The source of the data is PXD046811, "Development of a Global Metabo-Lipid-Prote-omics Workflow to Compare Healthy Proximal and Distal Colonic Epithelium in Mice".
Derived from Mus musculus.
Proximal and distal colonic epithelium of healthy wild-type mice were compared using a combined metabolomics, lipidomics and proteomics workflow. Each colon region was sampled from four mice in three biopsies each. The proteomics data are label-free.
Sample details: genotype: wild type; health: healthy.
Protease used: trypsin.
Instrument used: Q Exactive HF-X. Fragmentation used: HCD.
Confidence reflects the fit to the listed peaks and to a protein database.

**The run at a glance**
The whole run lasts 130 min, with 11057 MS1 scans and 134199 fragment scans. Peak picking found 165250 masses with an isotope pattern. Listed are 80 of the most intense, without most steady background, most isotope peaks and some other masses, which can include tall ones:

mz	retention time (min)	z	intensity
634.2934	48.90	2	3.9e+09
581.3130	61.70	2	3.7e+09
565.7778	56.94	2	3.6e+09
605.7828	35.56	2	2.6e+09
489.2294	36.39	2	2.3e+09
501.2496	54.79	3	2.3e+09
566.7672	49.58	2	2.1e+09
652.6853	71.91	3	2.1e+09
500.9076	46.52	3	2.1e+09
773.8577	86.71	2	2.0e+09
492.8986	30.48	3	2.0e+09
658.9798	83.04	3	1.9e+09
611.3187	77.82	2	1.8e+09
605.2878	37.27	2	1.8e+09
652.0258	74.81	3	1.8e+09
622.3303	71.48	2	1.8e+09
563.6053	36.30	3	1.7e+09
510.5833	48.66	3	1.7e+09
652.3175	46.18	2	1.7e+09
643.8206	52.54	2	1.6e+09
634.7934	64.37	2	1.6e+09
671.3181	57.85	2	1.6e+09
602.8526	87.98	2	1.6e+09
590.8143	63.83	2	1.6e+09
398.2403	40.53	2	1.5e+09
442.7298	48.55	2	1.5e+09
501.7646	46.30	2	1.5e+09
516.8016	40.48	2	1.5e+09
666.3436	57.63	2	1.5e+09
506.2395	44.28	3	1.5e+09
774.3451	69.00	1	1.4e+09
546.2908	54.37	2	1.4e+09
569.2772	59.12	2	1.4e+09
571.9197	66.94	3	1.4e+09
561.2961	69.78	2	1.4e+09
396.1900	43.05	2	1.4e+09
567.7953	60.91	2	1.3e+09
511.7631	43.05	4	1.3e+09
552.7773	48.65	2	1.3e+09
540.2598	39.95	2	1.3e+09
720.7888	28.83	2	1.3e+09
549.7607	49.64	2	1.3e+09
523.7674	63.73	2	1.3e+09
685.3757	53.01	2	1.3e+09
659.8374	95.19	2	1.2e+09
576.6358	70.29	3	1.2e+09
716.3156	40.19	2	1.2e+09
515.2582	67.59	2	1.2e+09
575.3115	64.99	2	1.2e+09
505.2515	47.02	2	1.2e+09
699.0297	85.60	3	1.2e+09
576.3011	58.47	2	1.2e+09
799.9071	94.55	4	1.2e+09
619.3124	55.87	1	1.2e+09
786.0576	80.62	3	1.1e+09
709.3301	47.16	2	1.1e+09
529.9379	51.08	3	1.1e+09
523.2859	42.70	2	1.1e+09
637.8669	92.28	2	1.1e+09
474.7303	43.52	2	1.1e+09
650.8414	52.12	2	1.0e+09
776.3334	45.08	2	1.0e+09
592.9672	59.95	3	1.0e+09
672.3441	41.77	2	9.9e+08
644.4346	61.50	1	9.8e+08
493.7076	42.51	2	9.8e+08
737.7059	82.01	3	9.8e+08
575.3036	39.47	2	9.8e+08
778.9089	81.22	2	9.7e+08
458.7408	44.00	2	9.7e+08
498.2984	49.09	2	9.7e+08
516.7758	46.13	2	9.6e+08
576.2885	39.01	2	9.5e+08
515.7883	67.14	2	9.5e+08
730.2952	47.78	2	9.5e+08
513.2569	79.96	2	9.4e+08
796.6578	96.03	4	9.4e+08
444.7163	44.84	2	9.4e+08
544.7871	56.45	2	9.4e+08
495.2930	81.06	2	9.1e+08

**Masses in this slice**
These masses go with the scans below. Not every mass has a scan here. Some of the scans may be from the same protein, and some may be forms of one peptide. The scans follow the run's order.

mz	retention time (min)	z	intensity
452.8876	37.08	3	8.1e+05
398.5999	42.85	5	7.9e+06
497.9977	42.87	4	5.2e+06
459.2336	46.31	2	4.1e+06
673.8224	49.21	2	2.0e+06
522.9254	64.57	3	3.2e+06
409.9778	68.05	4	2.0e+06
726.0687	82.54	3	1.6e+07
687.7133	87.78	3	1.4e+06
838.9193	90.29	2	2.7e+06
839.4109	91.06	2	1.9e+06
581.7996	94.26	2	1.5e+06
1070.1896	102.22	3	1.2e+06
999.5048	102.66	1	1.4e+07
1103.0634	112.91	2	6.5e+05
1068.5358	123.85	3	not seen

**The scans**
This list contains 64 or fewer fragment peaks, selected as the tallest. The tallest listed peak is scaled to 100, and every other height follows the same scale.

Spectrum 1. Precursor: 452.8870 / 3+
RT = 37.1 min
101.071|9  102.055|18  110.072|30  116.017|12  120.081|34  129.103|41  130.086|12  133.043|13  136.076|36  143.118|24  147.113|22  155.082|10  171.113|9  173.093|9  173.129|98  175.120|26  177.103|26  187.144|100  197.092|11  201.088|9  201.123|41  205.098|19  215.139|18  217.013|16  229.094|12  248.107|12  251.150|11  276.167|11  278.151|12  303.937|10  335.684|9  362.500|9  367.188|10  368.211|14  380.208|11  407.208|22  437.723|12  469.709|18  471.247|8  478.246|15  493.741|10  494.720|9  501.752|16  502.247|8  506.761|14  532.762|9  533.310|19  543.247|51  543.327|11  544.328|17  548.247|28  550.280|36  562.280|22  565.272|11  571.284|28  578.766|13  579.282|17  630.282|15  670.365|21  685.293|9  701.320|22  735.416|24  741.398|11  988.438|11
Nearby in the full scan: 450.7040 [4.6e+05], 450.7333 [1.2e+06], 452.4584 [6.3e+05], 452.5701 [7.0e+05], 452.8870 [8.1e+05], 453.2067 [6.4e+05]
Candidate: SLAPGEC(+57.02)HQVMK - probable, 90%
Peaks accounted for:
* 101.071 = imm(Q)
* 102.055 = imm(E)
* 110.072 = imm(H)
* 129.103 = y1-H2O
* 130.086 = y1-NH3
* 133.043 = imm(C(cam))
* 147.113 = y1
* 173.129 = a2
* 201.123 = b2
* 278.151 = y2
* 362.500 = y9 3+
* 494.720 = y8 2+
* 543.247 = y9 2+
* 578.766 = y10 2+
* 988.438 = y8

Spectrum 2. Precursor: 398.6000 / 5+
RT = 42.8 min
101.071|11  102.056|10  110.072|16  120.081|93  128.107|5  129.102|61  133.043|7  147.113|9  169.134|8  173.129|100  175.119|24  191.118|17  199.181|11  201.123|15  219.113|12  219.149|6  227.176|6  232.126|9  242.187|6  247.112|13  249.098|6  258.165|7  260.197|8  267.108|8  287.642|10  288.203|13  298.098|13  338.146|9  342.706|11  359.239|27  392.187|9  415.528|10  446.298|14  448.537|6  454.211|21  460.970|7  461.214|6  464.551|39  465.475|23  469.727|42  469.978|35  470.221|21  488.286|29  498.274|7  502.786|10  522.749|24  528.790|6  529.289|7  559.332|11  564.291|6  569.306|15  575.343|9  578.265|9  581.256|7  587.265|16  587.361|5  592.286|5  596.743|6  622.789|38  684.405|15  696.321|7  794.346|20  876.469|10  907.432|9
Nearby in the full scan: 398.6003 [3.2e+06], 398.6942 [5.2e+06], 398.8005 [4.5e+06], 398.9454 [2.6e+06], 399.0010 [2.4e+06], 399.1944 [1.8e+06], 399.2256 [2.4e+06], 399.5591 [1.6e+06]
Candidate: IC(+57.02)HC(+57.02)FSKDEKPVEAIR - probable, 90%
Peaks accounted for:
* 102.056 = imm(E)
* 110.072 = imm(H)
* 120.081 = imm(F)
* 133.043 = imm(C(cam))
* 175.119 = y1
* 288.203 = y2
* 342.706 = y6 2+
* 359.239 = y3
* 488.286 = y4
* 528.790 = y9 2+
* 529.289 = y9 2+ 13C
* 684.405 = y6

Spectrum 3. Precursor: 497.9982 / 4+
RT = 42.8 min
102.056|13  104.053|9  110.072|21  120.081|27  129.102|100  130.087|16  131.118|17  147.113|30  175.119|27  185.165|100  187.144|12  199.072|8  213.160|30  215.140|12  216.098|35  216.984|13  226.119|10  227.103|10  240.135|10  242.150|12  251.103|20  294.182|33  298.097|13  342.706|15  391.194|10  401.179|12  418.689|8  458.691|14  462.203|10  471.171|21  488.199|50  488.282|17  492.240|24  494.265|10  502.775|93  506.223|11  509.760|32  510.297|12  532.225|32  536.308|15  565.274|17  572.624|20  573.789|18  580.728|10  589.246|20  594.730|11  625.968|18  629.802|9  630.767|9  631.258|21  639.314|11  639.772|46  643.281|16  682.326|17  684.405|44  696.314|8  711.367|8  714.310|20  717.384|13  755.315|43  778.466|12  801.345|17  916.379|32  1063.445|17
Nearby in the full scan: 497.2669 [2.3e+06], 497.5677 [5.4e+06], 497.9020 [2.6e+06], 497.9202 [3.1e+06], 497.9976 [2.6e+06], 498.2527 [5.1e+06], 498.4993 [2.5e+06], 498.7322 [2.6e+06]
Same neutral mass as scan 2, in a different charge state and at about the same time. Recurring here: scan 2's y1, y4, y6 and y6 2+.
Candidate: IC(+57.02)HC(+57.02)FSKDEKPVEAIR - probable, 90%
Peaks accounted for:
* 102.056 = imm(E)
* 110.072 = imm(H)
* 120.081 = imm(F)
* 175.119 = y1
* 294.182 = y5 2+
* 342.706 = y6 2+
* 458.691 = b7-NH3 2+
* 488.282 = y4
* 510.297 = internal PVEAI
* 572.624 = y14 3+
* 580.728 = b9-NH3 2+
* 589.246 = b9 2+
* 625.968 = y15 3+
* 684.405 = y6
* 916.379 = b7-NH3

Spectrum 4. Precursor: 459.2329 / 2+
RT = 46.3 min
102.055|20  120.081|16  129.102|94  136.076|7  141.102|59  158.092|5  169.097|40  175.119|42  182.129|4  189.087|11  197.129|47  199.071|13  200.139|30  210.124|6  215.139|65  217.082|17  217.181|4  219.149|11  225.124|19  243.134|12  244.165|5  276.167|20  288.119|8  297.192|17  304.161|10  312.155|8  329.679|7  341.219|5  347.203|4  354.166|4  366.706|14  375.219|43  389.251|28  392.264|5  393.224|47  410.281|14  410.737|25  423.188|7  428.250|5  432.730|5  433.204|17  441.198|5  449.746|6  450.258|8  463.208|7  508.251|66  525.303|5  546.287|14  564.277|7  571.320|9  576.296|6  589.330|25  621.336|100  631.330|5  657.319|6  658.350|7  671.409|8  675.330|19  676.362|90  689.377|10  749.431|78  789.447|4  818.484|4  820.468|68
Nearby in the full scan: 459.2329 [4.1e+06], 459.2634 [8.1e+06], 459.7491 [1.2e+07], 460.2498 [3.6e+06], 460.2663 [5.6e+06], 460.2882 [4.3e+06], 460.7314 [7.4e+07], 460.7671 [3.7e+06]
Candidate: ELEIEER - probable, 85%; something unlisted - unlikely, 15%
Peaks accounted for:
* 102.055 = a1
* 158.092 = y1-NH3
* 175.119 = y1
* 215.139 = a2
* 225.124 = b2-H2O
* 243.134 = b2
* 304.161 = y2
* 354.166 = b3-H2O
* 433.204 = y3
* 546.287 = y4
* 657.319 = y5-H2O
* 675.330 = y5

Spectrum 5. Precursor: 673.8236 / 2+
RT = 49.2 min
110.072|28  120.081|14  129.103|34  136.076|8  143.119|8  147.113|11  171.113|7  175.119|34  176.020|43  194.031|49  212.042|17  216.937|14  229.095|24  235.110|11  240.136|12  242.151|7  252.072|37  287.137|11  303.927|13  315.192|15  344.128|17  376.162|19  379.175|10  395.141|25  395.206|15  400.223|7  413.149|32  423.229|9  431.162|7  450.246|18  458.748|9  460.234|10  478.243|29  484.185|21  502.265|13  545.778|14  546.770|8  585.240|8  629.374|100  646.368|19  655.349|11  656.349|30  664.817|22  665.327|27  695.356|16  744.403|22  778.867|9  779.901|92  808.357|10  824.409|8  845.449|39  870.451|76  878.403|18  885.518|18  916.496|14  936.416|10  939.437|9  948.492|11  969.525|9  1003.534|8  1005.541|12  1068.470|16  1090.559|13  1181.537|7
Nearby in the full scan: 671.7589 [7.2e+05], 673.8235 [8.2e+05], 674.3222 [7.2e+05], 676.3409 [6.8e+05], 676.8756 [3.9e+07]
Candidate: C(+39.99)LSSATDPQTKR - likely, 75%; something unlisted - unlikely, 25%
Peaks accounted for:
* 175.119 = y1
* 344.128 = b3
* 413.149 = b4-H2O
* 423.229 = y7 2+
* 431.162 = b4
* 458.748 = y8 2+
* 484.185 = b5-H2O
* 502.265 = y9 2+
* 545.778 = y10 2+
* 585.240 = b6-H2O
* 629.374 = y5
* 664.817 = parent-H2O 2+
* 744.403 = y6
* 845.449 = y7
* 916.496 = y8
* 1003.534 = y9
* 1090.559 = y10

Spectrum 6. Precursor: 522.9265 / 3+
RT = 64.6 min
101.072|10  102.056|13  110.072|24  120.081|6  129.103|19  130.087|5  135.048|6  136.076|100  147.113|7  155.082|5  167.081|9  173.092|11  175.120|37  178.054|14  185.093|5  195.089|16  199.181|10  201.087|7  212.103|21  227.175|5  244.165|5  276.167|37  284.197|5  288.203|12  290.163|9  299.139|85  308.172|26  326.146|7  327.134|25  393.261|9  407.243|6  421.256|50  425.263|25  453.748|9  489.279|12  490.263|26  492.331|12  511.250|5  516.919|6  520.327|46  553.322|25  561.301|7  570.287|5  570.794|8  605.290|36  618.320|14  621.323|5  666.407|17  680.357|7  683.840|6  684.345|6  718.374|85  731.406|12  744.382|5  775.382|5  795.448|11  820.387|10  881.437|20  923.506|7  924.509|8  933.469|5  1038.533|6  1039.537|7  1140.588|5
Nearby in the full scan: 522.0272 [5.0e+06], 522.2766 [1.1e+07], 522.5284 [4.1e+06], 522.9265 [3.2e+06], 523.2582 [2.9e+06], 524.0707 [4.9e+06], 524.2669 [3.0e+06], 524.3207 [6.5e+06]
Candidate: AENMYAQIKDEVR - probable, 90%
Peaks accounted for:
* 101.072 = imm(Q)
* 102.056 = imm(E)
* 136.076 = imm(Y)
* 173.092 = a2
* 175.120 = y1
* 201.087 = b2
* 516.919 = parent-H2O 3+
* 561.301 = y9 2+
* 618.320 = y10-NH3 2+
* 683.840 = y11 2+
* 684.345 = y11 2+ 13C
Further peaks fit a co-eluting peptide: HGLLVPNNTTDQELQHIR/4 at m/z 522.03, with b2 195.089, y2 288.203, b3 308.172, b4 421.256, y3 425.263, b5 520.327, y4 553.322, y5 666.407, y6 795.448, y7 923.506, y8 1038.533

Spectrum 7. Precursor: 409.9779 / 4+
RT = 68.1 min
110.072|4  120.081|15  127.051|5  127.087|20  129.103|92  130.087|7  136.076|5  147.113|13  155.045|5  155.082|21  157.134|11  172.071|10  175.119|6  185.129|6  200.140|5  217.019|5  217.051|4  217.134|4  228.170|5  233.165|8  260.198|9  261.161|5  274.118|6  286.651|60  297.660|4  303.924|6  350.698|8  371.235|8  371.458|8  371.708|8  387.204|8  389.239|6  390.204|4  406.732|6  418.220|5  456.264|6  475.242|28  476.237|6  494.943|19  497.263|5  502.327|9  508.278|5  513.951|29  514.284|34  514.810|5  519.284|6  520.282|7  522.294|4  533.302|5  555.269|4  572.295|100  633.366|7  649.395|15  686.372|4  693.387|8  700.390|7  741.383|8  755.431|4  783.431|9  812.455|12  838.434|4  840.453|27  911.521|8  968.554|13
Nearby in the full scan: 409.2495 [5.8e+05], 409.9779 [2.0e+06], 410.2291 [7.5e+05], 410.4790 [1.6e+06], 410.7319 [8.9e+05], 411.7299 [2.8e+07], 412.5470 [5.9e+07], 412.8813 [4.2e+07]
Candidate: PGPWRPFVKPGGWR - confident, 99%
Peaks accounted for:
* 120.081 = imm(F)
* 127.087 = a2
* 155.082 = b2
* 175.119 = y1
* 228.170 = internal VK
* 286.651 = y5 2+
* 297.660 = b5 2+
* 350.698 = y6 2+
* 371.458 = y12 4+
* 371.708 = y12 4+ 13C
* 418.220 = y3
* 475.242 = y4
* 494.943 = y12 3+
* 497.263 = internal GPWR
* 513.951 = y13 3+
* 514.284 = y13 3+ 13C
* 522.294 = y9 2+
* 533.302 = b9 2+
* 555.269 = y5-NH3
* 572.295 = y5
* 693.387 = y11 2+
* 700.390 = y6
* 783.431 = internal PWRPFV
* 838.434 = b7

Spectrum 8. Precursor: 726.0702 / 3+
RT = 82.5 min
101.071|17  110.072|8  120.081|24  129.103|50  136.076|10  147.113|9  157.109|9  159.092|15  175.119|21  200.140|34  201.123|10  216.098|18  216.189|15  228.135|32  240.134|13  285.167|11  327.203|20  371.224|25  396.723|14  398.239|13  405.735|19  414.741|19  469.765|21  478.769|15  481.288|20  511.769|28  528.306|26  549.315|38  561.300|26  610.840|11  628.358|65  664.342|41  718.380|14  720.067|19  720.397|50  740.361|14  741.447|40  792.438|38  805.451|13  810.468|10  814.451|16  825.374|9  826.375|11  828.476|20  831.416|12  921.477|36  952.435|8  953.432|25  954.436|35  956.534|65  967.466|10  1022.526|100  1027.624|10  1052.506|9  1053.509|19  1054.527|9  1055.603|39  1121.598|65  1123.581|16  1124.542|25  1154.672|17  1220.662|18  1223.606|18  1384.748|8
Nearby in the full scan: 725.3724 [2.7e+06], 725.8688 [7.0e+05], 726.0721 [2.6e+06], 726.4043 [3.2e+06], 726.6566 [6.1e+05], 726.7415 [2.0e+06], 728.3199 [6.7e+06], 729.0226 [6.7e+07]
Candidate: RQPVFISQVVTEKDFLNR - confident, 99%
Peaks accounted for:
* 101.071 = imm(Q)
* 120.081 = imm(F)
* 157.109 = y1-H2O
* 175.119 = y1
* 200.140 = internal QV-CO
* 201.123 = internal IS
* 216.098 = internal SQ
* 228.135 = internal QV
* 285.167 = b2
* 327.203 = internal QVV
* 371.224 = b6 2+
* 396.723 = y6 2+
* 405.735 = b7-H2O 2+
* 414.741 = b7 2+
* 469.765 = b8-H2O 2+
* 478.769 = b8 2+
* 481.288 = b4
* 511.769 = y8 2+
* 528.306 = b9 2+
* 549.315 = y4
* 561.300 = y9 2+
* 610.840 = y10 2+
* 628.358 = b5
* 664.342 = y5
* 718.380 = y12 2+
* 720.067 = parent-H2O 3+
* 720.397 = parent-NH3 3+
* 741.447 = b6
* 792.438 = y6
* 805.451 = b14-H2O 2+
* 810.468 = b7-H2O
* 814.451 = b14 2+
* 828.476 = b7
* 921.477 = y7
* 956.534 = b8
* 1022.526 = y8
* 1055.603 = b9
* 1121.598 = y9
* 1154.672 = b10
* 1220.662 = y10
* 1384.748 = b12

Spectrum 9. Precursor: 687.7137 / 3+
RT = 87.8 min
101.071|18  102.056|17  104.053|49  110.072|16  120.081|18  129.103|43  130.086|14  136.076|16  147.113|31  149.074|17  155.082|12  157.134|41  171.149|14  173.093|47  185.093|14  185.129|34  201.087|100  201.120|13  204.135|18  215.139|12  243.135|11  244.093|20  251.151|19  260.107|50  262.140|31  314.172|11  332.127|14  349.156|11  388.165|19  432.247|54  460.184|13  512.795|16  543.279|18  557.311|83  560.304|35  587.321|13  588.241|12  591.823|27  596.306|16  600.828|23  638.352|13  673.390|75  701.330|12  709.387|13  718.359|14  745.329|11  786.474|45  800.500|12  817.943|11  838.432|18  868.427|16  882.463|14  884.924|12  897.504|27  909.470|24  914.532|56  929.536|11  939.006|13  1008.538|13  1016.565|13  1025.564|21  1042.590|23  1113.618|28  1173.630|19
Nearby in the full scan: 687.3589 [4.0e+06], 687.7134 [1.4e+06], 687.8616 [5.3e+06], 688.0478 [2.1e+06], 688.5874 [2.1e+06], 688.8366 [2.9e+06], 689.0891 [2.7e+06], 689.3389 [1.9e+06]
Candidate: ALIEAEKVAQVAEITYGQK - confident, 99%
Peaks accounted for:
* 101.071 = imm(Q)
* 102.056 = imm(E)
* 129.103 = y1-H2O
* 130.086 = y1-NH3
* 136.076 = imm(Y)
* 147.113 = y1
* 157.134 = a2
* 185.129 = b2
* 596.306 = y5
* 709.387 = y6
* 817.943 = y15 2+
* 838.432 = y7
* 882.463 = y16 2+
* 909.470 = y8
* 939.006 = y17 2+
* 1008.538 = y9
Further peaks fit a co-eluting peptide: AEMQQILQGLDK/2 at m/z 687.36, with b2 201.087, y2 262.140, b3 332.127, y4 432.247, b4 460.184, y5 560.304, y6 673.390, b6 701.330, y7 786.474, y8 914.532, y9 1042.590, y10 1173.630

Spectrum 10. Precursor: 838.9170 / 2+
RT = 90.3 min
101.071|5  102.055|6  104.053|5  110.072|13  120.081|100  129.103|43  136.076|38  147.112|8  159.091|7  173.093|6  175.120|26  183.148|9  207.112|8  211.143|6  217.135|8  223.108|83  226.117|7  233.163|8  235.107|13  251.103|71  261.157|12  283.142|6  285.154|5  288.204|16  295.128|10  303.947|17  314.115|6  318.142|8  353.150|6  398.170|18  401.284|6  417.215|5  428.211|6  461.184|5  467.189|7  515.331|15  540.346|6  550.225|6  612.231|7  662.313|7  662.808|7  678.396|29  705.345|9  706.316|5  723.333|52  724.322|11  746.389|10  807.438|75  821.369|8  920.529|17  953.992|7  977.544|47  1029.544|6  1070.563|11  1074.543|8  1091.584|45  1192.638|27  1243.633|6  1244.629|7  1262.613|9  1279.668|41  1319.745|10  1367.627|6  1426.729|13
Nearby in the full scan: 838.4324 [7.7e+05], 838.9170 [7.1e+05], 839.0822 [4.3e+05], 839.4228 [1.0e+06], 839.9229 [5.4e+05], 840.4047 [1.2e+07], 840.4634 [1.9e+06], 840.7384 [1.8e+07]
Candidate: SYFSTNGIEYNIIR - confident, 99%
Peaks accounted for:
* 102.055 = imm(E)
* 120.081 = imm(F)
* 136.076 = imm(Y)
* 175.120 = y1
* 207.112 = internal FS-CO
* 223.108 = a2
* 235.107 = internal FS
* 251.103 = b2
* 285.154 = internal NGI
* 288.204 = y2
* 398.170 = b3
* 401.284 = y3
* 467.189 = b4-H2O
* 515.331 = y4
* 678.396 = y5
* 807.438 = y6
* 920.529 = y7
* 977.544 = y8
* 1091.584 = y9
* 1192.638 = y10
* 1279.668 = y11
* 1426.729 = y12

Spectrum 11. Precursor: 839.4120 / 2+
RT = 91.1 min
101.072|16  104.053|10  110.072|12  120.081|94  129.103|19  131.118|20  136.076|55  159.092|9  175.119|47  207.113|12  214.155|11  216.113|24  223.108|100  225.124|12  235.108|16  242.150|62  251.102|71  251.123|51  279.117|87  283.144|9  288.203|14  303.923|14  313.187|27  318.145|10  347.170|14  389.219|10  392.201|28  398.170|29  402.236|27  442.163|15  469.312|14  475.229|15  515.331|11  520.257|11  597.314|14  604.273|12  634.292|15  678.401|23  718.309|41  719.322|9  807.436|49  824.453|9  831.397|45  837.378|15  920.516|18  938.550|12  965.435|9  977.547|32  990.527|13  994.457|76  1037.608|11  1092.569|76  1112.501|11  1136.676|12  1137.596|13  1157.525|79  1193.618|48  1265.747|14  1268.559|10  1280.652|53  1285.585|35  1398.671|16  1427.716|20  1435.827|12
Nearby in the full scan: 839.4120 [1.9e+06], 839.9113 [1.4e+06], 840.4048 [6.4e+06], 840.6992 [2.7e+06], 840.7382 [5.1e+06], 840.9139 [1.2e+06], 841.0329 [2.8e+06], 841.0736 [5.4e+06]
Against scan 10, this peptide measures about 0.99 Da heavier. Recurring here: that scan's b3, y1, y2, y4, y5, y6, y7 and y8. Shifted by that mass: that scan's y9 to 1092.569, y10 to 1193.618, y11 to 1280.652, y12 to 1427.716.
Candidate: SYFSTN(+0.98)GIEYNIIR - confident, 99%
Peaks accounted for:
* 120.081 = imm(F)
* 136.076 = imm(Y)
* 175.119 = y1
* 207.113 = internal FS-CO
* 223.108 = a2
* 235.108 = internal FS
* 251.102 = b2
* 288.203 = y2
* 398.170 = b3
* 515.331 = y4
* 597.314 = y10 2+
* 678.401 = y5
* 807.436 = y6
* 920.516 = y7
* 977.547 = y8
* 1092.569 = y9
* 1193.618 = y10
* 1280.652 = y11
* 1427.716 = y12

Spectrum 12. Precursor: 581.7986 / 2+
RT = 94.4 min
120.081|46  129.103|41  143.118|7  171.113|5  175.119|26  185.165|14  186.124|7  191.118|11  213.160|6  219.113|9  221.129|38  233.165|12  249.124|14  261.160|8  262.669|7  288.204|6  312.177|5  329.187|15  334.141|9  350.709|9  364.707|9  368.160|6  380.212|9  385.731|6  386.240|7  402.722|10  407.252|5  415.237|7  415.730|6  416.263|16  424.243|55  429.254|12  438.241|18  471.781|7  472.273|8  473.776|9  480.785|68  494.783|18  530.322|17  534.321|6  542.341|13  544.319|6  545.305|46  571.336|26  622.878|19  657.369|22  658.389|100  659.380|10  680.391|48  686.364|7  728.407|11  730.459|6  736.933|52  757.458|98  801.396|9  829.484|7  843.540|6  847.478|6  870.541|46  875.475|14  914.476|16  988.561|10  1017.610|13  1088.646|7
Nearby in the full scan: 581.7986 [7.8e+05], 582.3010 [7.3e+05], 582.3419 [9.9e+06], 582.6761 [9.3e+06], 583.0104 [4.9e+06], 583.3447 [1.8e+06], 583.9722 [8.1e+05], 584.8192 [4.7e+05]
Candidate: TFLDDPIWR - confident, 99%
Peaks accounted for:
* 120.081 = imm(F)
* 175.119 = y1
* 221.129 = a2
* 249.124 = b2
* 571.336 = y4
* 686.364 = y5
* 801.396 = y6
* 914.476 = y7

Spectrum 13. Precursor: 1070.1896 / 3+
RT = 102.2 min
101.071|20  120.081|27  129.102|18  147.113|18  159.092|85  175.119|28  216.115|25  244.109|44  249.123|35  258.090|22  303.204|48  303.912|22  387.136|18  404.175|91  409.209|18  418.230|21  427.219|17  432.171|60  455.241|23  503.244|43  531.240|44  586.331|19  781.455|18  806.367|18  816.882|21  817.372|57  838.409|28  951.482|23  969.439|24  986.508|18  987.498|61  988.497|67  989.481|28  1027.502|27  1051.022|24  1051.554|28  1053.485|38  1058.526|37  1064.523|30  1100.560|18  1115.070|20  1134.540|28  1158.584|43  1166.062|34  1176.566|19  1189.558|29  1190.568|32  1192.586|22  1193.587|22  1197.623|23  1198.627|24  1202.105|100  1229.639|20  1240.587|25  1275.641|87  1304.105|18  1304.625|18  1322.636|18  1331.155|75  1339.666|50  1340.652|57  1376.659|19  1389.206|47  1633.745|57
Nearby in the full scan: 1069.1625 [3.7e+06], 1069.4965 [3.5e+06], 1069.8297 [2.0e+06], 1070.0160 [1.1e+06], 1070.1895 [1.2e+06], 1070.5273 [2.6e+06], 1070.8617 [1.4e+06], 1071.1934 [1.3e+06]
Candidate: GMGWVQFSSQEELQNALQQEHHIIDGVK - probable, 90%
Peaks accounted for:
* 101.071 = imm(Q)
* 120.081 = imm(F)
* 129.102 = y1-H2O
* 147.113 = y1
* 159.092 = imm(W)
* 303.204 = y3
* 404.175 = a4
* 418.230 = y4
* 432.171 = b4
* 503.244 = a5
* 531.240 = b5
* 781.455 = y7
* 806.367 = b7
* 988.497 = y25 3+
* 1064.523 = parent-NH3 3+
* 1115.070 = y19 2+
* 1158.584 = y20 2+
* 1193.587 = y21-NH3 2+
* 1202.105 = y21 2+
* 1275.641 = y22 2+
* 1331.155 = y23-NH3 2+
* 1339.666 = y23 2+
* 1389.206 = y24 2+

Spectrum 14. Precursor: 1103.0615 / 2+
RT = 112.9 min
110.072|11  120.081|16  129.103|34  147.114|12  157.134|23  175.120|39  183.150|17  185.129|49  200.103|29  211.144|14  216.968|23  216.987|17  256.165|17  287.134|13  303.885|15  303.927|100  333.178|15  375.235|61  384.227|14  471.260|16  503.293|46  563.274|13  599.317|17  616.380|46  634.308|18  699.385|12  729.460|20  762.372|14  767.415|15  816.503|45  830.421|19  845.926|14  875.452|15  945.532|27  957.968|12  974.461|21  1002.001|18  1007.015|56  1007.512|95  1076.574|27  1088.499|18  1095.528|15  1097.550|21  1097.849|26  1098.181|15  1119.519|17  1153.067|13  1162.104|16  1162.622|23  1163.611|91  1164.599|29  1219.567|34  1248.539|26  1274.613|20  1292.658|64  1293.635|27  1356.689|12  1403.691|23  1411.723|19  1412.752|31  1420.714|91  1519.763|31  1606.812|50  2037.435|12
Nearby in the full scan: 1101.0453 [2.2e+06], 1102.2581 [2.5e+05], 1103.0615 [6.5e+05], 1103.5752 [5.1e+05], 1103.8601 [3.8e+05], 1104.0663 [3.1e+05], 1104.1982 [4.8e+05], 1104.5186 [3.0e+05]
Candidate: AIAQSQSVQESMESLLQSIR - confident, 99%
Peaks accounted for:
* 157.134 = a2
* 175.120 = y1
* 185.129 = b2
* 200.103 = internal AQ
* 256.165 = b3
* 287.134 = internal AQS
* 375.235 = y3
* 384.227 = b4
* 471.260 = b5
* 503.293 = y4
* 599.317 = b6
* 616.380 = y5
* 729.460 = y6
* 767.415 = b8-H2O
* 816.503 = y7
* 945.532 = y8
* 1002.001 = y18-H2O 2+
* 1076.574 = y9
* 1163.611 = y10
* 1292.658 = y11
* 1403.691 = y12-NH3
* 1420.714 = y12
* 1519.763 = y13
* 1606.812 = y14
Further peaks fit a co-eluting peptide: RALETQMEEMKTQLEELEDELQATEDAK/3 at m/z 1103.52, with y1 147.114, y3 333.178, y6 634.308, b6 699.385, b7 830.421, y8 875.452, b9 1088.499, y10 1119.519

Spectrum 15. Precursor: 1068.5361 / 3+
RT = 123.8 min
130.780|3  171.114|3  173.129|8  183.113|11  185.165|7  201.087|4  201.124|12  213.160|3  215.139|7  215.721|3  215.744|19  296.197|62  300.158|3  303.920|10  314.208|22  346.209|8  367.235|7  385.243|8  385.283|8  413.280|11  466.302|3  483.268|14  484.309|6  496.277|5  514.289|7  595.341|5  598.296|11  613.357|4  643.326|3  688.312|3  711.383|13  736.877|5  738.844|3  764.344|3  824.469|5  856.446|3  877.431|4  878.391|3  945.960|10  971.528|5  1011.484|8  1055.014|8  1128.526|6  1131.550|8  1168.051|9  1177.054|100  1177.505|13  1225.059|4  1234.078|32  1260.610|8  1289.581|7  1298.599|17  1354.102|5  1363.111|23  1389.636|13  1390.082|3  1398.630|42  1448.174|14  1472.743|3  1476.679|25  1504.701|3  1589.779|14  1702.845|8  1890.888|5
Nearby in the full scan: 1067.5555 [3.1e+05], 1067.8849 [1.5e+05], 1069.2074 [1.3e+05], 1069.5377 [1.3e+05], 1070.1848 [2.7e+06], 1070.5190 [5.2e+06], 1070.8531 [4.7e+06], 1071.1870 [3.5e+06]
Candidate: no confident match

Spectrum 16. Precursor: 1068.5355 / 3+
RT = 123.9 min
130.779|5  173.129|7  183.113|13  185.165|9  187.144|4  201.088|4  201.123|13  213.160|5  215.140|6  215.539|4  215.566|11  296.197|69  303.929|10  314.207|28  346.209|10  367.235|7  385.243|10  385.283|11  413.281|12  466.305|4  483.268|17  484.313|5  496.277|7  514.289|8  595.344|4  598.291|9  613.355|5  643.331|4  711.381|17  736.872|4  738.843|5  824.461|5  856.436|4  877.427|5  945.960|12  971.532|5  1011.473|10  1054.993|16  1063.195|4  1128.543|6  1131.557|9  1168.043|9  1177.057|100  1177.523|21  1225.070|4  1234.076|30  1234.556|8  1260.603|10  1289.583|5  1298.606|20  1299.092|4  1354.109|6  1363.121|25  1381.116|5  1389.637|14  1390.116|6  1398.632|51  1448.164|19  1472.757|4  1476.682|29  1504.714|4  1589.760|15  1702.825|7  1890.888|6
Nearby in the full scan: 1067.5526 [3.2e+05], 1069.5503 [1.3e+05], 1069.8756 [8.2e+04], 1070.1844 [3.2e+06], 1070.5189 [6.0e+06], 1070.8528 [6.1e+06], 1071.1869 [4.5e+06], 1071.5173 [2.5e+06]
Candidate: no confident match

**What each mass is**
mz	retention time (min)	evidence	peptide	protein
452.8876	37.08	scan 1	SLAPGEC(+57.02)HQVMK	Macf1
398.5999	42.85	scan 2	IC(+57.02)HC(+57.02)FSKDEKPVEAIR	Dnajc3
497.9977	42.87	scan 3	IC(+57.02)HC(+57.02)FSKDEKPVEAIR	Dnajc3
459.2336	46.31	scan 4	ELEIEER	Eif3a
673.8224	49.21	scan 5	C(+39.99)LSSATDPQTKR (uncertain)	Sec31a, if the peptide is right
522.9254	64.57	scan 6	AENMYAQIKDEVR	Macf1
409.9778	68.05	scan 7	PGPWRPFVKPGGWR	Eif3a
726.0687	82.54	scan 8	RQPVFISQVVTEKDFLNR	Sec31a
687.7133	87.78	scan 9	ALIEAEKVAQVAEITYGQK	Erlin2
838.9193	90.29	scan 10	SYFSTNGIEYNIIR	Gba1
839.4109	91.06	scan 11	SYFSTN(+0.98)GIEYNIIR	Gba1
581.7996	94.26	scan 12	TFLDDPIWR	Cyfip1
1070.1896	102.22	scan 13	GMGWVQFSSQEELQNALQQEHHIIDGVK	Slirp
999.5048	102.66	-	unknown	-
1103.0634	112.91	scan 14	AIAQSQSVQESMESLLQSIR	Macf1
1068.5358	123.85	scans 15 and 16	unknown	-

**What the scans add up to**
- Scans 1, 6 and 14: 3 peptides of Microtubule-actin cross-linking factor 1, isoforms 1/2/3/4 (Macf1, Q9QXZ0). These scans cover residues 980-991, 4072-4091 and 5824-5836 of its 7354 residues.
- Scans 4 and 7: 2 peptides of Eukaryotic translation initiation factor 3 subunit A (Eif3a, P23116). These scans cover residues 862-868 and 1127-1140 of its 1344 residues.